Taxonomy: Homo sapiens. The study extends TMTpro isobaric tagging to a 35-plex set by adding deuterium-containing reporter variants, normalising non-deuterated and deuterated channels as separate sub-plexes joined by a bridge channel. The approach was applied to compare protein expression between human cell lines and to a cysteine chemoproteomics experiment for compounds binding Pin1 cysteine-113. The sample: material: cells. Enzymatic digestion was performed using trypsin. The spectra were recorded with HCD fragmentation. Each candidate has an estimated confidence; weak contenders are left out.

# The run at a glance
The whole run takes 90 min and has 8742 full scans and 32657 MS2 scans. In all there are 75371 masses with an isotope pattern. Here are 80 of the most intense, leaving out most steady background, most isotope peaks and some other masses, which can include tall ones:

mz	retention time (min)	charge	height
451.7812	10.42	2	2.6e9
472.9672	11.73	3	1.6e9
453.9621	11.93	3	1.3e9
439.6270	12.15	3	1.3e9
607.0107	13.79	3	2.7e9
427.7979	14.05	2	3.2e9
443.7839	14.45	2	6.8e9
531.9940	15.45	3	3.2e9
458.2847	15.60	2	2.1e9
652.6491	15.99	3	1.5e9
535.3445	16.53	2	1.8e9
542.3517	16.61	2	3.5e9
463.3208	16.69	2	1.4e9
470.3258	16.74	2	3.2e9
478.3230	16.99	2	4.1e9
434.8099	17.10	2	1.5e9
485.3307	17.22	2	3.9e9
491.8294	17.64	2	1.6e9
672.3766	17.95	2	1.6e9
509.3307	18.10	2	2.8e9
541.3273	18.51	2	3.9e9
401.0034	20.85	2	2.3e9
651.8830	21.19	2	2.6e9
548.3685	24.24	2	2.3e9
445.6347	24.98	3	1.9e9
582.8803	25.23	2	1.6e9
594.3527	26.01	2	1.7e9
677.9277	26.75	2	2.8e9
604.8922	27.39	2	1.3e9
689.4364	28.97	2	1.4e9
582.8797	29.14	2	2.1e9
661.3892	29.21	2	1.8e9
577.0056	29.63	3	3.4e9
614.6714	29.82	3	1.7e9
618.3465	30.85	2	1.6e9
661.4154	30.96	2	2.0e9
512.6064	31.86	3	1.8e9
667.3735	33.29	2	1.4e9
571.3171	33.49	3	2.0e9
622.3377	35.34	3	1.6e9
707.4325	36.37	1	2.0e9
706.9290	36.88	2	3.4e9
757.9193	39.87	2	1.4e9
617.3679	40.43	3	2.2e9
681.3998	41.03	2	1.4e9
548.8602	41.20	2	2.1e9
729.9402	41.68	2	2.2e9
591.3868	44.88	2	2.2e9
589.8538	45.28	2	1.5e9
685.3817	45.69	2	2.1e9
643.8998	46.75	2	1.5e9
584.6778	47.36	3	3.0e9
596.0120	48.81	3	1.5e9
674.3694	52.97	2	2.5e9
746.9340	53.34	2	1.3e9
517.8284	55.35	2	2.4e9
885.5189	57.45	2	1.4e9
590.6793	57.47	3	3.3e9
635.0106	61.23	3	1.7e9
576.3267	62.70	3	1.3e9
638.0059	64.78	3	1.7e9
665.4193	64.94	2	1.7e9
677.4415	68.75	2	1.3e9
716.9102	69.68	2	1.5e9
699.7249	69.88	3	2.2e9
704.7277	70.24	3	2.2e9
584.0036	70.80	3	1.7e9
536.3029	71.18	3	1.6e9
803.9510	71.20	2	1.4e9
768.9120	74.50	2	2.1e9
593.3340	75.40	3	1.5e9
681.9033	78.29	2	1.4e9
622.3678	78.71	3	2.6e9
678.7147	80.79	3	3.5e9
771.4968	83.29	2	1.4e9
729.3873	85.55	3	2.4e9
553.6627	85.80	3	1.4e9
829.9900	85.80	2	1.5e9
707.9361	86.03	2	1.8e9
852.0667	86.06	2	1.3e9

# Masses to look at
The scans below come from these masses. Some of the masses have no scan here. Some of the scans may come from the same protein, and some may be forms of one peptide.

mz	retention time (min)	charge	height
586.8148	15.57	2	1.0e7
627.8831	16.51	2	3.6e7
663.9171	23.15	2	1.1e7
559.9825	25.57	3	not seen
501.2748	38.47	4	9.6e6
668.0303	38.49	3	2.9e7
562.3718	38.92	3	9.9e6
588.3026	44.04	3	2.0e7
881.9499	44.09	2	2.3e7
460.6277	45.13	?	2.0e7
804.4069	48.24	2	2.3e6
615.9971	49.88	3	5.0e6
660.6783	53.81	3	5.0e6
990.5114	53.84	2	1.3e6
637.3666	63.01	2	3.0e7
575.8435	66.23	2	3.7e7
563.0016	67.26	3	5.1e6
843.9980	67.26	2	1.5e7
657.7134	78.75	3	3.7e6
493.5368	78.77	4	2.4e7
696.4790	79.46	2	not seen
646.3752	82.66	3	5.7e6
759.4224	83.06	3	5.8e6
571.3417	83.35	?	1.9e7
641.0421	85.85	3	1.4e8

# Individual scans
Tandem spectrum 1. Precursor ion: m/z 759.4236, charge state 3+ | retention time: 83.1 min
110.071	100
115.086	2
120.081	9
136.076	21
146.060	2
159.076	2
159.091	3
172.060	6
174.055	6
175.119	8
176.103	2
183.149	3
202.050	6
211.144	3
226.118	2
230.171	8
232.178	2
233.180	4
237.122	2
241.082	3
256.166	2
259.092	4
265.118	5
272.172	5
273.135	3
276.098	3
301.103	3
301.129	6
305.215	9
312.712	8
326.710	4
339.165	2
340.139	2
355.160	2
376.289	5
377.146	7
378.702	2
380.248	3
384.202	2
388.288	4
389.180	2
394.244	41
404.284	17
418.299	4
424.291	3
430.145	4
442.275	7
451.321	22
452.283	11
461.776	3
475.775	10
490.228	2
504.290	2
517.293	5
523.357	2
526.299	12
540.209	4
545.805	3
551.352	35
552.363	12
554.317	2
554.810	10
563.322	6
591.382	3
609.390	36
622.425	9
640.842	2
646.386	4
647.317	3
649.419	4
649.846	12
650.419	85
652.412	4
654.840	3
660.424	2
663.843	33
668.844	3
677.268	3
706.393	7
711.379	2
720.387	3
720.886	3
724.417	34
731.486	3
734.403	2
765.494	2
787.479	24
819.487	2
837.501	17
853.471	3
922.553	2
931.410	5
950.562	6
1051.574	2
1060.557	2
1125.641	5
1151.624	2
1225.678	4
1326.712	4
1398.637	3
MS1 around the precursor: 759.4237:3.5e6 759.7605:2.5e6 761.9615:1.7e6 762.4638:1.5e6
Leading candidate: [TMTpro]-VFVHYTGW[Dioxidation]LLDGTK[TMTpro]
Confidence in the match: good
Other candidates: none in contention
Protein: Peptidyl-prolyl cis-trans isomerase FKBP4 (FKBP4, Q02790)
Ions assigned: 110.071 [imm H]; 120.081 [imm F]; 136.076 [imm Y]; 159.076 [int. TG]; 159.091 [imm W]; 237.122 [int. YT-CO]; 265.118 [int. YT]; 273.135 [int. HY-CO]; 276.098 [int. GW[Dioxidation]]; 301.129 [int. HY]; 305.215 [intact tag]; 376.289 [a1]; 377.146 [int. TGW[Dioxidation]]; 384.202 [int. FVH]; 389.180 [int. GW[Dioxidation]L]; 394.244 [b4^2+]; 404.284 [b1]; 451.321 [y1]; 475.775 [b5^2+]; 490.228 [int. TGW[Dioxidation]L]; 517.293 [b6-H2O^2+]; 523.357 [a2]; 526.299 [b6^2+]; 540.209 [int. YTGW[Dioxidation]]; 545.805 [b7-H2O^2+]; 551.352 [b2]; 552.363 [y2]; 554.810 [b7^2+]; 591.382 [y3-H2O]; 609.390 [y3]; 622.425 [a3]; 650.419 [b3]; 654.840 [b8-H2O^2+]; 663.843 [b8^2+]; 711.379 [b9-H2O^2+]; 720.387 [b9^2+]; 720.886 [b9^2+ isotope]; 724.417 [y4]; 787.479 [b4]; 819.487 [y5-H2O]; 837.501 [y5]; 1151.624 [y7-NH3]; 1225.678 [y8]; 1326.712 [y9]

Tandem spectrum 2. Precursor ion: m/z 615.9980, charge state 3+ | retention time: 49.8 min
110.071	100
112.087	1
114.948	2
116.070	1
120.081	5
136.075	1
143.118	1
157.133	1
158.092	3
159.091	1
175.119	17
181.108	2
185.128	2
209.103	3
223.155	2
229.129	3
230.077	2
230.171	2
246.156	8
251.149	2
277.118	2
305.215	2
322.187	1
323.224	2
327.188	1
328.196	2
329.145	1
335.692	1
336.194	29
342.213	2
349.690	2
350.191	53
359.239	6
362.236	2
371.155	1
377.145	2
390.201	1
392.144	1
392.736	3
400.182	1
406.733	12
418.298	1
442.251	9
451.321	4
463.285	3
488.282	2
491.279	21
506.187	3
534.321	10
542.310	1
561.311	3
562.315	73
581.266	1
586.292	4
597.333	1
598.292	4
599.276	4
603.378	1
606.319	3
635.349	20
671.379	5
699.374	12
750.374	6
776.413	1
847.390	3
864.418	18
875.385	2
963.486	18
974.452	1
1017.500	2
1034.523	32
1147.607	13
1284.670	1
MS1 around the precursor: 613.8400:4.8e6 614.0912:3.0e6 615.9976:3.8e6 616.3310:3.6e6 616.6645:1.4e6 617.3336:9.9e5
Leading candidate: [TMTpro]-GEAHLAVNDFELAR
Confidence in the match: firm
Other candidates: none in contention
Protein: Peptidyl-prolyl cis-trans isomerase FKBP4 (FKBP4, Q02790)
Ions assigned: 110.071 [imm H]; 112.087 [imm R-NH3]; 120.081 [imm F]; 157.133 [int. LA-CO]; 158.092 [y1-NH3]; 175.119 [y1]; 181.108 [int. AH-CO]; 185.128 [int. LA]; 209.103 [int. AH]; 223.155 [int. HL-CO]; 229.129 [y2-NH3]; 230.077 [int. ND]; 246.156 [y2]; 251.149 [int. HL]; 277.118 [int. FE]; 305.215 [intact tag]; 322.187 [int. AHL]; 329.145 [int. VND]; 342.213 [y3-NH3]; 350.191 [b4^2+]; 359.239 [y3]; 362.236 [b1]; 377.145 [int. NDF]; 390.201 [int. FEL]; 392.144 [int. DFE]; 400.182 [int. AVND]; 406.733 [b5^2+]; 442.251 [b6^2+]; 463.285 [a2]; 488.282 [y4]; 491.279 [b2]; 506.187 [int. NDFE]; 534.321 [a3]; 562.315 [b3]; 606.319 [b9^2+]; 635.349 [y5]; 671.379 [a4]; 699.374 [b4]; 750.374 [y6]; 847.390 [y7-NH3]; 864.418 [y7]; 963.486 [y8]; 1017.500 [y9-NH3]; 1034.523 [y9]; 1147.607 [y10]; 1284.670 [y11]

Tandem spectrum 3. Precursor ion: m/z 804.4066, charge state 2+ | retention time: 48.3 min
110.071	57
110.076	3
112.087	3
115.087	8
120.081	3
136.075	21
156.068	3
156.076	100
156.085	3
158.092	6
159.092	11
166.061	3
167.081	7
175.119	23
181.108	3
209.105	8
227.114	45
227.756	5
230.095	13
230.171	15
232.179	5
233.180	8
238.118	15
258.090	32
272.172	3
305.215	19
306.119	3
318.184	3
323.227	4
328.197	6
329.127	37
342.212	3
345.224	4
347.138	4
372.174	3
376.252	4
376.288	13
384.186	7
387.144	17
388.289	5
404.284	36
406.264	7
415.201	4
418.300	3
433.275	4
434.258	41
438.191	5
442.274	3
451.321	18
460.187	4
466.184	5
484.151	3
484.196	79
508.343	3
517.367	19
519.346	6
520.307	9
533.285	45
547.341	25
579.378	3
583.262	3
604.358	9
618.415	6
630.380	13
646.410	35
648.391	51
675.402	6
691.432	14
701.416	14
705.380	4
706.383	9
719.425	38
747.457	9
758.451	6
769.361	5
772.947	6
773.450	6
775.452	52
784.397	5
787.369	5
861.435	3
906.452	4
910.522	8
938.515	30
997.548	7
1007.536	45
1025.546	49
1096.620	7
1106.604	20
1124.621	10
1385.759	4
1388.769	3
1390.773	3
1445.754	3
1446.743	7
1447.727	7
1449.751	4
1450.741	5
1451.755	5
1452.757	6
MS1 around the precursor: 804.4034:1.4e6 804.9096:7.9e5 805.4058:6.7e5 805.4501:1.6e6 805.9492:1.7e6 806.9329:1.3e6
Leading candidate: [TMTpro]-VLEEYSVPC[Carbamidomethyl]AH
Confidence in the match: firm
Other candidates: none in contention
Protein: tRNA (34-2'-O)-methyltransferase regulator WDR6 (WDR6, Q9NNW5)
Ions assigned: 110.071 [imm H]; 136.075 [imm Y]; 156.076 [y1]; 209.105 [y2-H2O]; 227.114 [y2]; 230.095 [int. PC[Carbamidomethyl]-CO]; 258.090 [int. PC[Carbamidomethyl]]; 305.215 [intact tag]; 329.127 [int. PC[Carbamidomethyl]A]; 372.174 [int. LEE]; 376.288 [a1]; 387.144 [y3]; 404.284 [b1]; 466.184 [y4-H2O]; 484.196 [y4]; 517.367 [b2]; 583.262 [y5]; 618.415 [a3]; 646.410 [b3]; 747.457 [a4]; 775.452 [b4]; 910.522 [a5]; 938.515 [b5]; 997.548 [a6]; 1007.536 [b6-H2O]; 1025.546 [b6]; 1096.620 [a7]; 1106.604 [b7-H2O]; 1124.621 [b7]

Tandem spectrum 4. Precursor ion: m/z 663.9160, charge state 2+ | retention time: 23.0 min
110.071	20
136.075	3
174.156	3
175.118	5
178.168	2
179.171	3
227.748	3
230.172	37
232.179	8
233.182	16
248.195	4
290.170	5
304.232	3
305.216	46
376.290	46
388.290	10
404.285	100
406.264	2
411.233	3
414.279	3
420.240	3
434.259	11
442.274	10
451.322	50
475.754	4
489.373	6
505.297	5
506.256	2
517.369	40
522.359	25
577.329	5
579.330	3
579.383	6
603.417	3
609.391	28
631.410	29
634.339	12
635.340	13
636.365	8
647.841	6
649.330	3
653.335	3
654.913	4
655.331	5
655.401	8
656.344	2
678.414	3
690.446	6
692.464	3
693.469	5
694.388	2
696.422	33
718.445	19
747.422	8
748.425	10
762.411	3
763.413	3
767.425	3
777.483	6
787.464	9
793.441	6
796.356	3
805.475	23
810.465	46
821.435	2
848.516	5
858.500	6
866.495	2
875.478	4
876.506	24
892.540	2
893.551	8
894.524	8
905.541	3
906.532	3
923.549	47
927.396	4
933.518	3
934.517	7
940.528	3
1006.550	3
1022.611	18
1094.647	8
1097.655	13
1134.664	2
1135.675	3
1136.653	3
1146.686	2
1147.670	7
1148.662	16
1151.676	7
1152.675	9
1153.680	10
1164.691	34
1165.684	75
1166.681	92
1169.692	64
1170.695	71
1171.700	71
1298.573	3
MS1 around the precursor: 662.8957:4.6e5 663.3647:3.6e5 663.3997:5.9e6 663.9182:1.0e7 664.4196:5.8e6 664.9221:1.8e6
Leading candidate: [TMTpro]-VLNSSAK[TMTpro]
Confidence in the match: fair
Other candidates: [TMTpro]-VINSSAK[TMTpro] - speculative
Protein: A disintegrin and metalloproteinase with thrombospondin motifs 20 (ADAMTS20, P59510) (or a close relative)
Ions assigned for the first candidate: 305.216 [intact tag]; 376.290 [a1]; 404.285 [b1]; 451.322 [y1]; 489.373 [a2]; 517.369 [b2]; 522.359 [y2]; 603.417 [a3]; 609.391 [y3]; 631.410 [b3]; 654.913 [parent-H2O^2+]; 655.401 [parent-NH3^2+]; 678.414 [y4-H2O]; 690.446 [a4]; 696.422 [y4]; 718.445 [b4]; 777.483 [a5]; 787.464 [b5-H2O]; 793.441 [y5-NH3]; 805.475 [b5]; 810.465 [y5]; 848.516 [a6]; 858.500 [b6-H2O]; 876.506 [b6]; 905.541 [y6-H2O]; 906.532 [y6-NH3]; 923.549 [y6]

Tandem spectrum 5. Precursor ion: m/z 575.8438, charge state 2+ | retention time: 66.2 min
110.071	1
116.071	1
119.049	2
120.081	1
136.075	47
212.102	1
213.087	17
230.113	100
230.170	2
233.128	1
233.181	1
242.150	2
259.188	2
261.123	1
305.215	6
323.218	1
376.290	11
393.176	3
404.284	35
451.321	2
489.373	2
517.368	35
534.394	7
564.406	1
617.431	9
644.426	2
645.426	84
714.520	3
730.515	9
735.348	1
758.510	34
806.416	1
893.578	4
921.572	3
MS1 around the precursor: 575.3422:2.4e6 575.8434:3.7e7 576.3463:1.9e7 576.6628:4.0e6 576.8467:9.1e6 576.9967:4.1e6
Leading candidate: [TMTpro]-VLQLYPN
Confidence in the match: good
Other candidates: none in contention
Protein: Peptidyl-prolyl cis-trans isomerase FKBP4 (FKBP4, Q02790)
Ions assigned: 136.075 [imm Y]; 212.102 [y2-H2O]; 213.087 [y2-NH3]; 230.113 [y2]; 233.128 [int. YP-CO]; 242.150 [int. LQ]; 261.123 [int. YP]; 305.215 [intact tag]; 376.290 [a1]; 393.176 [y3]; 404.284 [b1]; 489.373 [a2]; 517.368 [b2]; 617.431 [a3]; 645.426 [b3]; 730.515 [a4]; 758.510 [b4]; 893.578 [a5]; 921.572 [b5]

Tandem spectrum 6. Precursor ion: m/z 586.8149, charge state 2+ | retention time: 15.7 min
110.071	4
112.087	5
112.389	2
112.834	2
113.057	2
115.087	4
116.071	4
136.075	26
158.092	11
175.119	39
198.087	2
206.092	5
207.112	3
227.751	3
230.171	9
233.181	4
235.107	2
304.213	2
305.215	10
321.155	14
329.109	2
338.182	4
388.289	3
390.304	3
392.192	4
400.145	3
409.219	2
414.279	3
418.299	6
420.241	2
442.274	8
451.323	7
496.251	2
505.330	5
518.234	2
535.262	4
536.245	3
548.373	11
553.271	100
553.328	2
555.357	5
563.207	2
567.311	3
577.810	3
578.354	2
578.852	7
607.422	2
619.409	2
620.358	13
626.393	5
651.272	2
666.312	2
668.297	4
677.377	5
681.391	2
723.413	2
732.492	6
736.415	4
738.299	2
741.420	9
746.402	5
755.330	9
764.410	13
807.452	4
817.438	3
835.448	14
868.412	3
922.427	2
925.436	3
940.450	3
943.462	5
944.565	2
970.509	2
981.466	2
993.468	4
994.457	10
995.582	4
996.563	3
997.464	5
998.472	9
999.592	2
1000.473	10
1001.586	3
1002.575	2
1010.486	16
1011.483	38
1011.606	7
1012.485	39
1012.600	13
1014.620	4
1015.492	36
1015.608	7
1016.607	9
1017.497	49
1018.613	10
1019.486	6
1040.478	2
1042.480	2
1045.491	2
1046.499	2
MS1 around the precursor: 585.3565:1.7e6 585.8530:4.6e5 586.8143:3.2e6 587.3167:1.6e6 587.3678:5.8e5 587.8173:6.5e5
Leading candidate: [TMTpro]-LSDGSAYR
Confidence in the match: firm
Other candidates: none in contention
Protein: COMM domain-containing protein 5 (COMMD5, Q9GZQ3)
Ions assigned: 112.087 [imm R-NH3]; 136.075 [imm Y]; 158.092 [y1-NH3]; 175.119 [y1]; 305.215 [intact tag]; 321.155 [y2-NH3]; 338.182 [y2]; 390.304 [a1]; 392.192 [y3-NH3]; 409.219 [y3]; 418.299 [b1]; 496.251 [y4]; 505.330 [b2]; 535.262 [y5-H2O]; 536.245 [y5-NH3]; 553.271 [y5]; 577.810 [parent-H2O^2+]; 620.358 [b3]; 651.272 [y6-NH3]; 668.297 [y6]; 677.377 [b4]; 736.415 [a5]; 738.299 [y7-NH3]; 746.402 [b5-H2O]; 755.330 [y7]; 764.410 [b5]; 807.452 [a6]; 817.438 [b6-H2O]; 835.448 [b6]

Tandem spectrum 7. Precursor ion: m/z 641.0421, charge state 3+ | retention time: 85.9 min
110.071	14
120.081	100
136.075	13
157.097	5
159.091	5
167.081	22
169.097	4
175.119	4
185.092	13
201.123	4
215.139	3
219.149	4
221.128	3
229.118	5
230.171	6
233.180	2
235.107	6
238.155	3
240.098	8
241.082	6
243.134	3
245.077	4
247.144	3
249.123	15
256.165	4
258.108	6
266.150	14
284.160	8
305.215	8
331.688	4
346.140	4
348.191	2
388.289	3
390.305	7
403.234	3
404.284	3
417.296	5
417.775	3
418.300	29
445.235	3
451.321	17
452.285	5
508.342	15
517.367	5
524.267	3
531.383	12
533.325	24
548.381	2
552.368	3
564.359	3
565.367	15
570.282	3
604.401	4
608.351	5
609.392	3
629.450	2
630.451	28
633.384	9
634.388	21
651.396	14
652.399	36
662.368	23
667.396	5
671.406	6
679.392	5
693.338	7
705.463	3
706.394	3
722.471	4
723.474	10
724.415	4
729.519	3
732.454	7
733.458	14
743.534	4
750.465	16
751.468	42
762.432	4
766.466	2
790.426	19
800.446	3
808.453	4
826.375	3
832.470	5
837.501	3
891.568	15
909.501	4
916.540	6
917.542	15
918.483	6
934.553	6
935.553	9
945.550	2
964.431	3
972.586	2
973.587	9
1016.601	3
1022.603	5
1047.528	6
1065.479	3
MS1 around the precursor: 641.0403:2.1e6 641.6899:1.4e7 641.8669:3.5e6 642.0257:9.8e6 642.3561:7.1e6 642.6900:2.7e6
Leading candidate: [TMTpro]-LLVFGGMVEYGK[TMTpro]
Confidence in the match: firm
Other candidates: none in contention
Protein: Host cell factor 1 (HCFC1, P51610)
Ions assigned: 120.081 [imm F]; 136.075 [imm Y]; 305.215 [intact tag]; 390.305 [a1]; 418.300 [b1]; 451.321 [y1]; 508.342 [y2]; 531.383 [b2]; 630.451 [b3]; 671.406 [y3]; 800.446 [y4]; 891.568 [b6]; 1022.603 [b7]

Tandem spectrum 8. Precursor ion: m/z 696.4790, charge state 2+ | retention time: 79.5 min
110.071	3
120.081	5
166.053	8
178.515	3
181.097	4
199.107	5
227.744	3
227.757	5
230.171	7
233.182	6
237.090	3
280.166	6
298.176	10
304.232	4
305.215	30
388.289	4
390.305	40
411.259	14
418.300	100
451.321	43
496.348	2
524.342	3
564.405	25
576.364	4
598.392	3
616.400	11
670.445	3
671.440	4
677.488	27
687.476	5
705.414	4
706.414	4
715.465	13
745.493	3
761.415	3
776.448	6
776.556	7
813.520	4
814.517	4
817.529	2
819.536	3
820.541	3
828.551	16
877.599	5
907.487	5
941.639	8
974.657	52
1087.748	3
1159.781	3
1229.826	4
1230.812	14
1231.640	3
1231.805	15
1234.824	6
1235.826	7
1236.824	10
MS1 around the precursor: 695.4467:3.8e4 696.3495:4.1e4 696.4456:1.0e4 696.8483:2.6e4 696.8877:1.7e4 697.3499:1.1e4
Leading candidate: [TMTpro]-LPTVLLK[TMTpro]
Confidence in the match: tentative
Other candidates: [TMTpro]-LPTVLIK[TMTpro] - tentative
Protein: A disintegrin and metalloproteinase with thrombospondin motifs 20 (ADAMTS20, P59510) (or a close relative)
Ions assigned for the first candidate: 181.097 [int. PT-H2O]; 199.107 [int. PT]; 280.166 [int. PTV-H2O]; 298.176 [int. PTV]; 305.215 [intact tag]; 390.305 [a1]; 411.259 [int. PTVL]; 418.300 [b1]; 451.321 [y1]; 524.342 [int. PTVLL]; 564.405 [y2]; 598.392 [b3-H2O]; 616.400 [b3]; 677.488 [y3]; 687.476 [parent-H2O^2+]; 715.465 [b4]; 776.556 [y4]; 828.551 [b5]; 877.599 [y5]; 941.639 [b6]; 974.657 [y6]

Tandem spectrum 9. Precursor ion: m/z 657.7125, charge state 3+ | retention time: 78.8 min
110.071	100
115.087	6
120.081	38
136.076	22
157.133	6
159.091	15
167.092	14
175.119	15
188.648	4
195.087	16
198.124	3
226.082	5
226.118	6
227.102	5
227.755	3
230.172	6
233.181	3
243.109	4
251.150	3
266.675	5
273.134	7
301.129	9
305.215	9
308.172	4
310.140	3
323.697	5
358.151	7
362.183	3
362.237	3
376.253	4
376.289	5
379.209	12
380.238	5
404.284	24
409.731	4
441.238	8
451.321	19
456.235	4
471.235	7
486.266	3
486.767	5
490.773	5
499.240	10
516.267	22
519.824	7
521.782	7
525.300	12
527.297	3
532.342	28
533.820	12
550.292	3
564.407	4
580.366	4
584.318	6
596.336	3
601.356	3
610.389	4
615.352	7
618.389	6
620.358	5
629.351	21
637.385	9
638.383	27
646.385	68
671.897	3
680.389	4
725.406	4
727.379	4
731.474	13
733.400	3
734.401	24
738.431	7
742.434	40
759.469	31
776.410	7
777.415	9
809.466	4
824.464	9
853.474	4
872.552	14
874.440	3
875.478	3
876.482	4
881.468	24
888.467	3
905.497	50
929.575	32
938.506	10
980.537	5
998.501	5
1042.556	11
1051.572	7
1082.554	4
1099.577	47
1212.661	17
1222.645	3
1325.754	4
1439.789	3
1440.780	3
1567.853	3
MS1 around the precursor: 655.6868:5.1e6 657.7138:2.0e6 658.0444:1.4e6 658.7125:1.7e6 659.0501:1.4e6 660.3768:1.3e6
Leading candidate: [TMTpro]-VQNLLGHYLIHGFR
Confidence in the match: firm
Other candidates: none in contention
Protein: tRNA (34-2'-O)-methyltransferase regulator WDR6 (WDR6, Q9NNW5)
Ions assigned: 110.071 [imm H]; 120.081 [imm F]; 136.076 [imm Y]; 167.092 [int. GH-CO]; 175.119 [y1]; 195.087 [int. GH]; 243.109 [int. QN]; 251.150 [int. IH]; 273.134 [int. HY-CO]; 301.129 [int. HY]; 305.215 [intact tag]; 308.172 [int. LGH]; 358.151 [int. GHY]; 362.183 [y3-NH3]; 376.289 [a1]; 379.209 [y3]; 404.284 [b1]; 471.235 [int. LGHY]; 499.240 [y4-NH3]; 516.267 [y4]; 521.782 [y8^2+]; 527.297 [int. HYLI]; 532.342 [b2]; 533.820 [b7^2+]; 550.292 [y9^2+]; 615.352 [b8^2+]; 618.389 [a3]; 629.351 [y5]; 646.385 [b3]; 671.897 [b9^2+]; 725.406 [y6-NH3]; 731.474 [a4]; 742.434 [y6]; 759.469 [b4]; 872.552 [b5]; 888.467 [y7-NH3]; 905.497 [y7]; 929.575 [b6]; 1042.556 [y8]; 1082.554 [y9-NH3]; 1099.577 [y9]; 1212.661 [y10]; 1325.754 [y11]; 1439.789 [y12]; 1440.780 [y12 isotope]; 1567.853 [y13]

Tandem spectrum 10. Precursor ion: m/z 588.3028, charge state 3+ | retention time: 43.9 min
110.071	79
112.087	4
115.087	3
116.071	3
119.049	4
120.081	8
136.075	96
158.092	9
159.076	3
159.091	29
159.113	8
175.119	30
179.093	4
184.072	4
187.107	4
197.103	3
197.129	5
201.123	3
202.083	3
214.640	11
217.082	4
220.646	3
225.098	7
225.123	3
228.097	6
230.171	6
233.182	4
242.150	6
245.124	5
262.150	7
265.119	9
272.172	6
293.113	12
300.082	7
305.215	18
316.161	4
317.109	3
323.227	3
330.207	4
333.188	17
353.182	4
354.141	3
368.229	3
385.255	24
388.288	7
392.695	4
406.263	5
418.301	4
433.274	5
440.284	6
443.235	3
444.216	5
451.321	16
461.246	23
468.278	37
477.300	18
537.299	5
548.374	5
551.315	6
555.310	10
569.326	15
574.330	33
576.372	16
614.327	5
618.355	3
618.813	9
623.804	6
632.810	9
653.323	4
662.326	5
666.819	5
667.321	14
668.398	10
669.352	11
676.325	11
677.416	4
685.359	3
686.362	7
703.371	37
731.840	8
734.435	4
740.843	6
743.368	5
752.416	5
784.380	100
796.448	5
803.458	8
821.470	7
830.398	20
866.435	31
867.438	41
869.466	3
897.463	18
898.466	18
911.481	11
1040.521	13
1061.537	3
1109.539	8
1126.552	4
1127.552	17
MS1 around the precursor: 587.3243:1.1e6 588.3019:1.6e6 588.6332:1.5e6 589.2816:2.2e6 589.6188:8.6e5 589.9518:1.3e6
Leading candidate: [TMTpro]-YSNDLYELQASR
Confidence in the match: firm
Other candidates: none in contention
Protein: Host cell factor 1 (HCFC1, P51610)
Ions assigned: 112.087 [imm R-NH3]; 136.075 [imm Y]; 158.092 [y1-NH3]; 159.076 [int. AS]; 175.119 [y1]; 184.072 [int. SN-H2O]; 202.083 [int. SN]; 242.150 [int. LQ]; 245.124 [y2-NH3]; 262.150 [y2]; 265.119 [int. YE-CO]; 293.113 [int. YE]; 305.215 [intact tag]; 316.161 [y3-NH3]; 317.109 [int. SND]; 333.188 [y3]; 440.284 [a1]; 443.235 [y4-H2O]; 444.216 [y4-NH3]; 461.246 [y4]; 468.278 [b1]; 537.299 [b2-H2O]; 555.310 [b2]; 574.330 [y5]; 669.352 [b3]; 685.359 [y6-H2O]; 703.371 [y6]; 784.380 [b4]; 866.435 [y7]; 869.466 [a5]; 897.463 [b5]; 898.466 [b5 isotope]

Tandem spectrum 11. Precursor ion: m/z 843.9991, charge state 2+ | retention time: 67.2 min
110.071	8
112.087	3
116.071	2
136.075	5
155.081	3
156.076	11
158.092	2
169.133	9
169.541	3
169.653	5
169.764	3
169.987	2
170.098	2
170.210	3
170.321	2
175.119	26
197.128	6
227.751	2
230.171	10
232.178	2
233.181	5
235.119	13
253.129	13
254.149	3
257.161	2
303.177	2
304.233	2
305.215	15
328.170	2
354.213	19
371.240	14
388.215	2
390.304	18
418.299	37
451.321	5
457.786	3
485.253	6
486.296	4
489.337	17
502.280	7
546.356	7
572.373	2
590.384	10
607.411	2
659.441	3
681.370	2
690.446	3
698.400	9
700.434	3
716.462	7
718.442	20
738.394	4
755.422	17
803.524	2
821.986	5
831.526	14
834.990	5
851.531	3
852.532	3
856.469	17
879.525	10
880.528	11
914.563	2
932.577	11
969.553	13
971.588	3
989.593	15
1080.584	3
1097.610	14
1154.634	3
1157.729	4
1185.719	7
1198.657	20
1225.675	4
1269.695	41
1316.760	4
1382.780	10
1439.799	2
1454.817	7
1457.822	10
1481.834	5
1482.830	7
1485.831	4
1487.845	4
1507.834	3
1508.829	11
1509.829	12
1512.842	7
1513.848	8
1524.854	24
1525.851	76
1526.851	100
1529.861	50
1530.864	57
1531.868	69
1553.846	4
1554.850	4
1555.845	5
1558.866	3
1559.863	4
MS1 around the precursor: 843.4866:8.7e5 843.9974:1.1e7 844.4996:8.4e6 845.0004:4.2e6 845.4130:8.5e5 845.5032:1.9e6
Leading candidate: [TMTpro]-LATQLTGPVMPVR
Confidence in the match: firm
Other candidates: none in contention
Protein: Large ribosomal subunit protein eL13 (RPL13, P26373)
Ions assigned: 112.087 [imm R-NH3]; 158.092 [y1-NH3]; 175.119 [y1]; 254.149 [int. GPV]; 257.161 [y2-NH3]; 305.215 [intact tag]; 328.170 [int. PVM]; 354.213 [y3-NH3]; 371.240 [y3]; 390.304 [a1]; 418.299 [b1]; 485.253 [y4-NH3]; 489.337 [b2]; 502.280 [y4]; 572.373 [b3-H2O]; 590.384 [b3]; 681.370 [y6-NH3]; 690.446 [a4]; 698.400 [y6]; 700.434 [b4-H2O]; 718.442 [b4]; 738.394 [y7-NH3]; 755.422 [y7]; 803.524 [a5]; 831.526 [b5]; 834.990 [parent-H2O^2+]; 856.469 [y8]; 914.563 [b6-H2O]; 932.577 [b6]; 969.553 [y9]; 971.588 [b7-H2O]; 989.593 [b7]; 1080.584 [y10-NH3]; 1097.610 [y10]; 1185.719 [b9]; 1198.657 [y11]; 1269.695 [y12]; 1316.760 [b10]

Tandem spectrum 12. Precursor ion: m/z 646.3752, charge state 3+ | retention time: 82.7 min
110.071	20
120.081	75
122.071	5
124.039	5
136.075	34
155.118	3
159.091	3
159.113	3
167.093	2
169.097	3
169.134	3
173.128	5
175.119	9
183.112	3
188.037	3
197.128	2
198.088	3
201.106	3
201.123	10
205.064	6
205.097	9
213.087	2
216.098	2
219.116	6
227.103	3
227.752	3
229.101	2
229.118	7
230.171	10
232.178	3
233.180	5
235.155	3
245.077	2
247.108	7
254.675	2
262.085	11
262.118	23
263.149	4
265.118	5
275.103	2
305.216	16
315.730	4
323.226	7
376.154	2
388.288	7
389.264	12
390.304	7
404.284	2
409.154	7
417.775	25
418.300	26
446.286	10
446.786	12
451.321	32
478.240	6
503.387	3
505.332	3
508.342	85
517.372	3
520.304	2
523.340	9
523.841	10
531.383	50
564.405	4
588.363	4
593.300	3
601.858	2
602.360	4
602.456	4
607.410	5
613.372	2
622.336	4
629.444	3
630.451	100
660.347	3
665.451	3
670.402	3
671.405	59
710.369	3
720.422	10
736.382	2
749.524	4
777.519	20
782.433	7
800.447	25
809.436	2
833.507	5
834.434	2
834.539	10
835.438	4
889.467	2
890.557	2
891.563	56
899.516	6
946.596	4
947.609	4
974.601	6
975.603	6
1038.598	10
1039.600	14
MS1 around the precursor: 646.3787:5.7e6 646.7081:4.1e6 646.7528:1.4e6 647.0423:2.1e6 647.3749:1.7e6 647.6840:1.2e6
Compared with scan 7, this peptide measures about 16.00 Da heavier. Shared peaks include scan 7's b1, b2, b3, b6, y1, y2, y3 and y4. Shifted by that mass: that scan's b7 to 1038.598.
Leading candidate: [TMTpro]-LLVFGGM[Oxidation]VEYGK[TMTpro]
Confidence in the match: firm
Other candidates: none in contention
Protein: Host cell factor 1 (HCFC1, P51610)
Ions assigned: 120.081 [imm F]; 136.075 [imm Y]; 201.123 [int. VE-CO]; 205.064 [int. GM[Oxidation]]; 205.097 [int. FG]; 229.118 [int. VE]; 254.675 [y2^2+]; 262.085 [int. GGM[Oxidation]]; 262.118 [int. FGG]; 305.216 [intact tag]; 376.154 [int. M[Oxidation]VE]; 390.304 [a1]; 409.154 [int. FGGM[Oxidation]]; 418.300 [b1]; 451.321 [y1]; 503.387 [a2]; 508.342 [y2]; 531.383 [b2]; 602.456 [a3]; 630.451 [b3]; 671.405 [y3]; 749.524 [a4]; 777.519 [b4]; 782.433 [y4-H2O]; 800.447 [y4]; 834.539 [b5]; 891.563 [b6]; 899.516 [y5]; 974.601 [b7-CH4SO]; 975.603 [b7-CH4SO isotope]; 1038.598 [b7]

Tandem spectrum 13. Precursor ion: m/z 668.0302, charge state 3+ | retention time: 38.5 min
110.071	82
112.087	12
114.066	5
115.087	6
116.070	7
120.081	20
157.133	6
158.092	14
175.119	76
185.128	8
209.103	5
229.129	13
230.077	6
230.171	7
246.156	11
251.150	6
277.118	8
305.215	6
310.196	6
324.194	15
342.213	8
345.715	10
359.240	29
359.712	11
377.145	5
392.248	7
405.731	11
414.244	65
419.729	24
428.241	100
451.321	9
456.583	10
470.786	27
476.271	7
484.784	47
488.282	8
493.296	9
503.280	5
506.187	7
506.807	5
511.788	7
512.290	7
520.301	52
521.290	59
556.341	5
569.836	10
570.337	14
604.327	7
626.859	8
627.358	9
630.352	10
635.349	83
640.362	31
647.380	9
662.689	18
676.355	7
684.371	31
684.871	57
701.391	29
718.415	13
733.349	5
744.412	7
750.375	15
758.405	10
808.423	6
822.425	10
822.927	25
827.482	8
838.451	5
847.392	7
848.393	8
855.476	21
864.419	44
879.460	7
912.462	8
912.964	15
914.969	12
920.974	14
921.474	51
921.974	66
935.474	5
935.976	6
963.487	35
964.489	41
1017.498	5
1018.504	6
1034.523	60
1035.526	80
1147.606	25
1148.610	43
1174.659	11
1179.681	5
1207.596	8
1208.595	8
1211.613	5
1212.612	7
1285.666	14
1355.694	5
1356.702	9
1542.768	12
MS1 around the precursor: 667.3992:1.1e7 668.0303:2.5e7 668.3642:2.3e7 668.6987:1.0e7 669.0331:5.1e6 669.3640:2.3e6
Relative to scan 2, this peptide measures about 156.10 Da heavier. Recurring here: that scan's y3, y4, y5, y6, y7, y8, y9 and y10. Moved by the same mass, divided by the ion's charge: that scan's b2 to 647.380 (b3 here), b3 to 718.415 (b4 here), b4 to 855.476 (b5 here), b4^2+ to 428.241 (b5^2+ here), b5^2+ to 484.784 (b6^2+ here).
Leading candidate: [TMTpro]-RGEAHLAVNDFELAR
Confidence in the match: firm
Other candidates: none in contention
Protein: Peptidyl-prolyl cis-trans isomerase FKBP4 (FKBP4, Q02790)
Ions assigned: 110.071 [imm H]; 112.087 [imm R-NH3]; 120.081 [imm F]; 157.133 [int. LA-CO]; 158.092 [y1-NH3]; 175.119 [y1]; 185.128 [int. LA]; 209.103 [int. AH]; 229.129 [y2-NH3]; 230.077 [int. ND]; 246.156 [y2]; 251.150 [int. HL]; 277.118 [int. FE]; 305.215 [intact tag]; 324.194 [b3^2+]; 342.213 [y3-NH3]; 359.240 [y3]; 359.712 [b4^2+]; 377.145 [int. NDF]; 419.729 [b5-NH3^2+]; 428.241 [b5^2+]; 476.271 [b6-NH3^2+]; 484.784 [b6^2+]; 488.282 [y4]; 506.187 [int. NDFE]; 511.788 [b7-NH3^2+]; 512.290 [b7-NH3^2+ isotope]; 520.301 [b7^2+]; 569.836 [b8^2+]; 626.859 [b9^2+]; 627.358 [b9^2+ isotope]; 630.352 [b3-NH3]; 635.349 [y5]; 647.380 [b3]; 684.371 [b10^2+]; 701.391 [b4-NH3]; 718.415 [b4]; 733.349 [y6-NH3]; 750.375 [y6]; 822.425 [b12^2+]; 827.482 [a5]; 838.451 [b5-NH3]; 847.392 [y7-NH3]; 855.476 [b5]; 864.419 [y7]; 963.487 [y8]; 964.489 [y8 isotope]; 1017.498 [y9-NH3]; 1018.504 [y9-NH3 isotope]; 1034.523 [y9]; 1147.606 [y10]; 1355.694 [y12]; 1356.702 [y12 isotope]

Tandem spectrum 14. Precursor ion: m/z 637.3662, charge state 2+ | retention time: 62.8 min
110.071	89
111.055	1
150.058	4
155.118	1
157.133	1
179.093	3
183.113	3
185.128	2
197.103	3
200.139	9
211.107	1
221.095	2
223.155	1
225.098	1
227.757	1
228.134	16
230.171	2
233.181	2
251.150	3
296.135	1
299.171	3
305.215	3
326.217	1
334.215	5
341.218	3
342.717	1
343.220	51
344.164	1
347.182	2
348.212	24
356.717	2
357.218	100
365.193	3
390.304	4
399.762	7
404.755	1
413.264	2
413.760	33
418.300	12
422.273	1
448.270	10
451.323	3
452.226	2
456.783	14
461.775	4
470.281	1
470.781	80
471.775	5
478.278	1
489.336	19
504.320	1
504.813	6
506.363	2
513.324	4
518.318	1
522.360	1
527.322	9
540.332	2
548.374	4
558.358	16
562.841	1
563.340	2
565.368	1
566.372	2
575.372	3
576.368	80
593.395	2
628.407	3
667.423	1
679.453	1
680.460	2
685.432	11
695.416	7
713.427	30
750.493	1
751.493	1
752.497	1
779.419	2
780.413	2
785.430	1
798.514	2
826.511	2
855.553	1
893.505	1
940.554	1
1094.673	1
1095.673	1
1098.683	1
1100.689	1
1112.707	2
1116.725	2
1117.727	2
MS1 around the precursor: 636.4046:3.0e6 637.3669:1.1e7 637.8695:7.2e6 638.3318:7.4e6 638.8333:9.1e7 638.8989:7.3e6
Leading candidate: [TMTpro]-LASHLNLAM
Confidence in the match: firm
Other candidates: none in contention
Protein: Peptidyl-prolyl cis-trans isomerase FKBP4 (FKBP4, Q02790)
Ions assigned: 110.071 [imm H]; 150.058 [y1]; 157.133 [int. LA-CO]; 185.128 [int. LA]; 197.103 [int. SH-CO]; 200.139 [int. LN-CO]; 221.095 [y2]; 223.155 [int. HL-CO]; 225.098 [int. SH]; 228.134 [int. LN]; 251.150 [int. HL]; 296.135 [int. ASH]; 299.171 [int. NLA]; 305.215 [intact tag]; 341.218 [int. LNL]; 348.212 [b4-H2O^2+]; 357.218 [b4^2+]; 365.193 [int. HLN]; 390.304 [a1]; 404.755 [b5-H2O^2+]; 413.760 [b5^2+]; 418.300 [b1]; 452.226 [int. SHLN]; 461.775 [b6-H2O^2+]; 470.781 [b6^2+]; 478.278 [int. HLNL]; 489.336 [b2]; 518.318 [b7-H2O^2+]; 527.322 [b7^2+]; 548.374 [a3]; 558.358 [b3-H2O]; 562.841 [b8^2+]; 576.368 [b3]; 685.432 [a4]; 695.416 [b4-H2O]; 713.427 [b4]; 798.514 [a5]; 826.511 [b5]; 940.554 [b6]

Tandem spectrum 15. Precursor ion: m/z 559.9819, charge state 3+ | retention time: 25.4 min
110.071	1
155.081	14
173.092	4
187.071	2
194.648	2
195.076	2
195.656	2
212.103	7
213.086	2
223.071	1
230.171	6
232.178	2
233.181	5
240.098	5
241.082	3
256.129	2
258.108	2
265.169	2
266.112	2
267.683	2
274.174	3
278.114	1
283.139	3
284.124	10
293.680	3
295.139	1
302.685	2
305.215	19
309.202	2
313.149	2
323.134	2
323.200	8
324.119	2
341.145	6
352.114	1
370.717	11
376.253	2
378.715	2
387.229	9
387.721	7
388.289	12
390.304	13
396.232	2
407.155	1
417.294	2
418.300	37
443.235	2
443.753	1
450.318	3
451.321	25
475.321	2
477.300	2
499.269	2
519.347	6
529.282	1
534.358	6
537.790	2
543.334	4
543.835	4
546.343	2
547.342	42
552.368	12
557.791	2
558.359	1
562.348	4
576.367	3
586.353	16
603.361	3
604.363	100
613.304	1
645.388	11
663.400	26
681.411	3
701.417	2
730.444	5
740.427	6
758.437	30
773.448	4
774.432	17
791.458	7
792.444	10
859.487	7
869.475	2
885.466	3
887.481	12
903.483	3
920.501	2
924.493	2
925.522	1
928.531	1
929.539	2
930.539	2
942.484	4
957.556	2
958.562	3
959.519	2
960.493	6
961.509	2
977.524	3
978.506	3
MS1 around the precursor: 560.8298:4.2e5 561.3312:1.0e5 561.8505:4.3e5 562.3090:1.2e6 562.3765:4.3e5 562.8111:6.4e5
Leading candidate: no confident match

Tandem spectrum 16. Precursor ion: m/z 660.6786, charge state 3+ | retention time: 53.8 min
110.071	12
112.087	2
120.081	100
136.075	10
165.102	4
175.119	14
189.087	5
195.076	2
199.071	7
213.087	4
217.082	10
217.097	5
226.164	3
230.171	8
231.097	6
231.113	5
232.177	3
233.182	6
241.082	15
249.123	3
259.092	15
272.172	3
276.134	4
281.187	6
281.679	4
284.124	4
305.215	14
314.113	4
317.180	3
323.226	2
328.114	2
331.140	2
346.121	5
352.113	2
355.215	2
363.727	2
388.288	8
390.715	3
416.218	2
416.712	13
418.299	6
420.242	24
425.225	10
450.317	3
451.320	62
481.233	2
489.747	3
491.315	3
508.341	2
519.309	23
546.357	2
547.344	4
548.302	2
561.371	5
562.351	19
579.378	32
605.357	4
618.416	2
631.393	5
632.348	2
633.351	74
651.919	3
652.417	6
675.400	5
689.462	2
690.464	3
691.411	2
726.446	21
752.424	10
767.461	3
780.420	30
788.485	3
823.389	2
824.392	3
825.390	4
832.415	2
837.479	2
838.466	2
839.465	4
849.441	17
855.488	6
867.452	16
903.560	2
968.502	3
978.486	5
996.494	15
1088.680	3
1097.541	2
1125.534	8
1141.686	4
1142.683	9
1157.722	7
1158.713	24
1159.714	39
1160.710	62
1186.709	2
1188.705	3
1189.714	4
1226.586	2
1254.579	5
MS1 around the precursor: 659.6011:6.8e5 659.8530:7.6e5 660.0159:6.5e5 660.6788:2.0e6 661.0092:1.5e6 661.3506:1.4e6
Leading candidate: [TMTpro]-DVNFSEEEFQK[TMTpro]
Confidence in the match: firm
Other candidates: none in contention
Protein: RILP-like protein 1 (RILPL1, Q5EBL4)
Ions assigned: 120.081 [imm F]; 189.087 [int. SE-CO]; 199.071 [int. SE-H2O]; 217.082 [int. SE]; 226.164 [y1^2+]; 231.097 [int. EE-CO]; 241.082 [int. EE-H2O]; 259.092 [int. EE]; 276.134 [int. FQ]; 281.679 [y2-NH3^2+]; 305.215 [intact tag]; 355.215 [y3-NH3^2+]; 363.727 [y3^2+]; 420.242 [b1]; 451.320 [y1]; 491.315 [a2]; 519.309 [b2]; 561.371 [y2-H2O]; 562.351 [y2-NH3]; 579.378 [y2]; 605.357 [a3]; 633.351 [b3]; 726.446 [y3]; 752.424 [a4]; 780.420 [b4]; 837.479 [y4-H2O]; 838.466 [y4-NH3]; 849.441 [b5-H2O]; 855.488 [y4]; 867.452 [b5]; 968.502 [a6]; 978.486 [b6-H2O]; 996.494 [b6]; 1097.541 [a7]; 1125.534 [b7]; 1226.586 [a8]; 1254.579 [b8]

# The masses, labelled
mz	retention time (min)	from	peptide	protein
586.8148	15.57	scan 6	[TMTpro]-LSDGSAYR	COMMD5
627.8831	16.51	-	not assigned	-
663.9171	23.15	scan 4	[TMTpro]-VLNSSAK[TMTpro] (I or L uncertain)	ADAMTS20 (or a close relative)
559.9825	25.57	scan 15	not assigned	-
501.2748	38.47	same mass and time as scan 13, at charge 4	[TMTpro]-RGEAHLAVNDFELAR	FKBP4
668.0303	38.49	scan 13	[TMTpro]-RGEAHLAVNDFELAR	FKBP4
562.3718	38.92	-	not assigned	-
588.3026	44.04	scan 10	[TMTpro]-YSNDLYELQASR	HCFC1
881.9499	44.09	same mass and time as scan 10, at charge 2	[TMTpro]-YSNDLYELQASR	HCFC1
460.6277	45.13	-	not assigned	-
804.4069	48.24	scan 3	[TMTpro]-VLEEYSVPC[Carbamidomethyl]AH	WDR6
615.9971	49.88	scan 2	[TMTpro]-GEAHLAVNDFELAR	FKBP4
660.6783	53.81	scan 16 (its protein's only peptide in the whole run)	[TMTpro]-DVNFSEEEFQK[TMTpro]	RILPL1 (rests on one peptide)
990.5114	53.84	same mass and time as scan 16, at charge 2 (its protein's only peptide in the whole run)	[TMTpro]-DVNFSEEEFQK[TMTpro]	RILPL1 (rests on one peptide)
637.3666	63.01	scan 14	[TMTpro]-LASHLNLAM	FKBP4
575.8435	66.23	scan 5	[TMTpro]-VLQLYPN	FKBP4
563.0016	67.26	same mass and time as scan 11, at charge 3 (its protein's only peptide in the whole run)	[TMTpro]-LATQLTGPVMPVR	RPL13 (rests on one peptide)
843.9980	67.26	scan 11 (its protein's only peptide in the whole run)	[TMTpro]-LATQLTGPVMPVR	RPL13 (rests on one peptide)
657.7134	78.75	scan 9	[TMTpro]-VQNLLGHYLIHGFR	WDR6
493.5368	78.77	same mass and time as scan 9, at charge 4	[TMTpro]-VQNLLGHYLIHGFR	WDR6
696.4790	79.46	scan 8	[TMTpro]-LPTVLLK[TMTpro] (I or L uncertain)	ADAMTS20 (or a close relative)
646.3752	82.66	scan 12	[TMTpro]-LLVFGGM[Oxidation]VEYGK[TMTpro]	HCFC1
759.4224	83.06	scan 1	[TMTpro]-VFVHYTGW[Dioxidation]LLDGTK[TMTpro]	FKBP4
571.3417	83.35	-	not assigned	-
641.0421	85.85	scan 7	[TMTpro]-LLVFGGMVEYGK[TMTpro]	HCFC1

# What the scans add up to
- Scans 1, 2, 5, 13 and 14: 5 peptides of Peptidyl-prolyl cis-trans isomerase FKBP4 (FKBP4, Q02790). These scans cover residues 53-66, 319-327, 359-373 and 379-385 of its 459 residues.
- Scans 3 and 9: 2 peptides of tRNA (34-2'-O)-methyltransferase regulator WDR6 (WDR6, Q9NNW5). These scans cover residues 56-69 and 1034-1044 of its 1121 residues.
- Scans 4 and 8: 2 peptides of A disintegrin and metalloproteinase with thrombospondin motifs 20 (ADAMTS20, P59510). These scans cover residues 700-706 and 1145-1151 of its 1910 residues. Each could also come from a close relative.
- Scans 7, 10 and 12: 2 peptides of Host cell factor 1 (HCFC1, P51610). These scans cover residues 94-117 of its 2035 residues.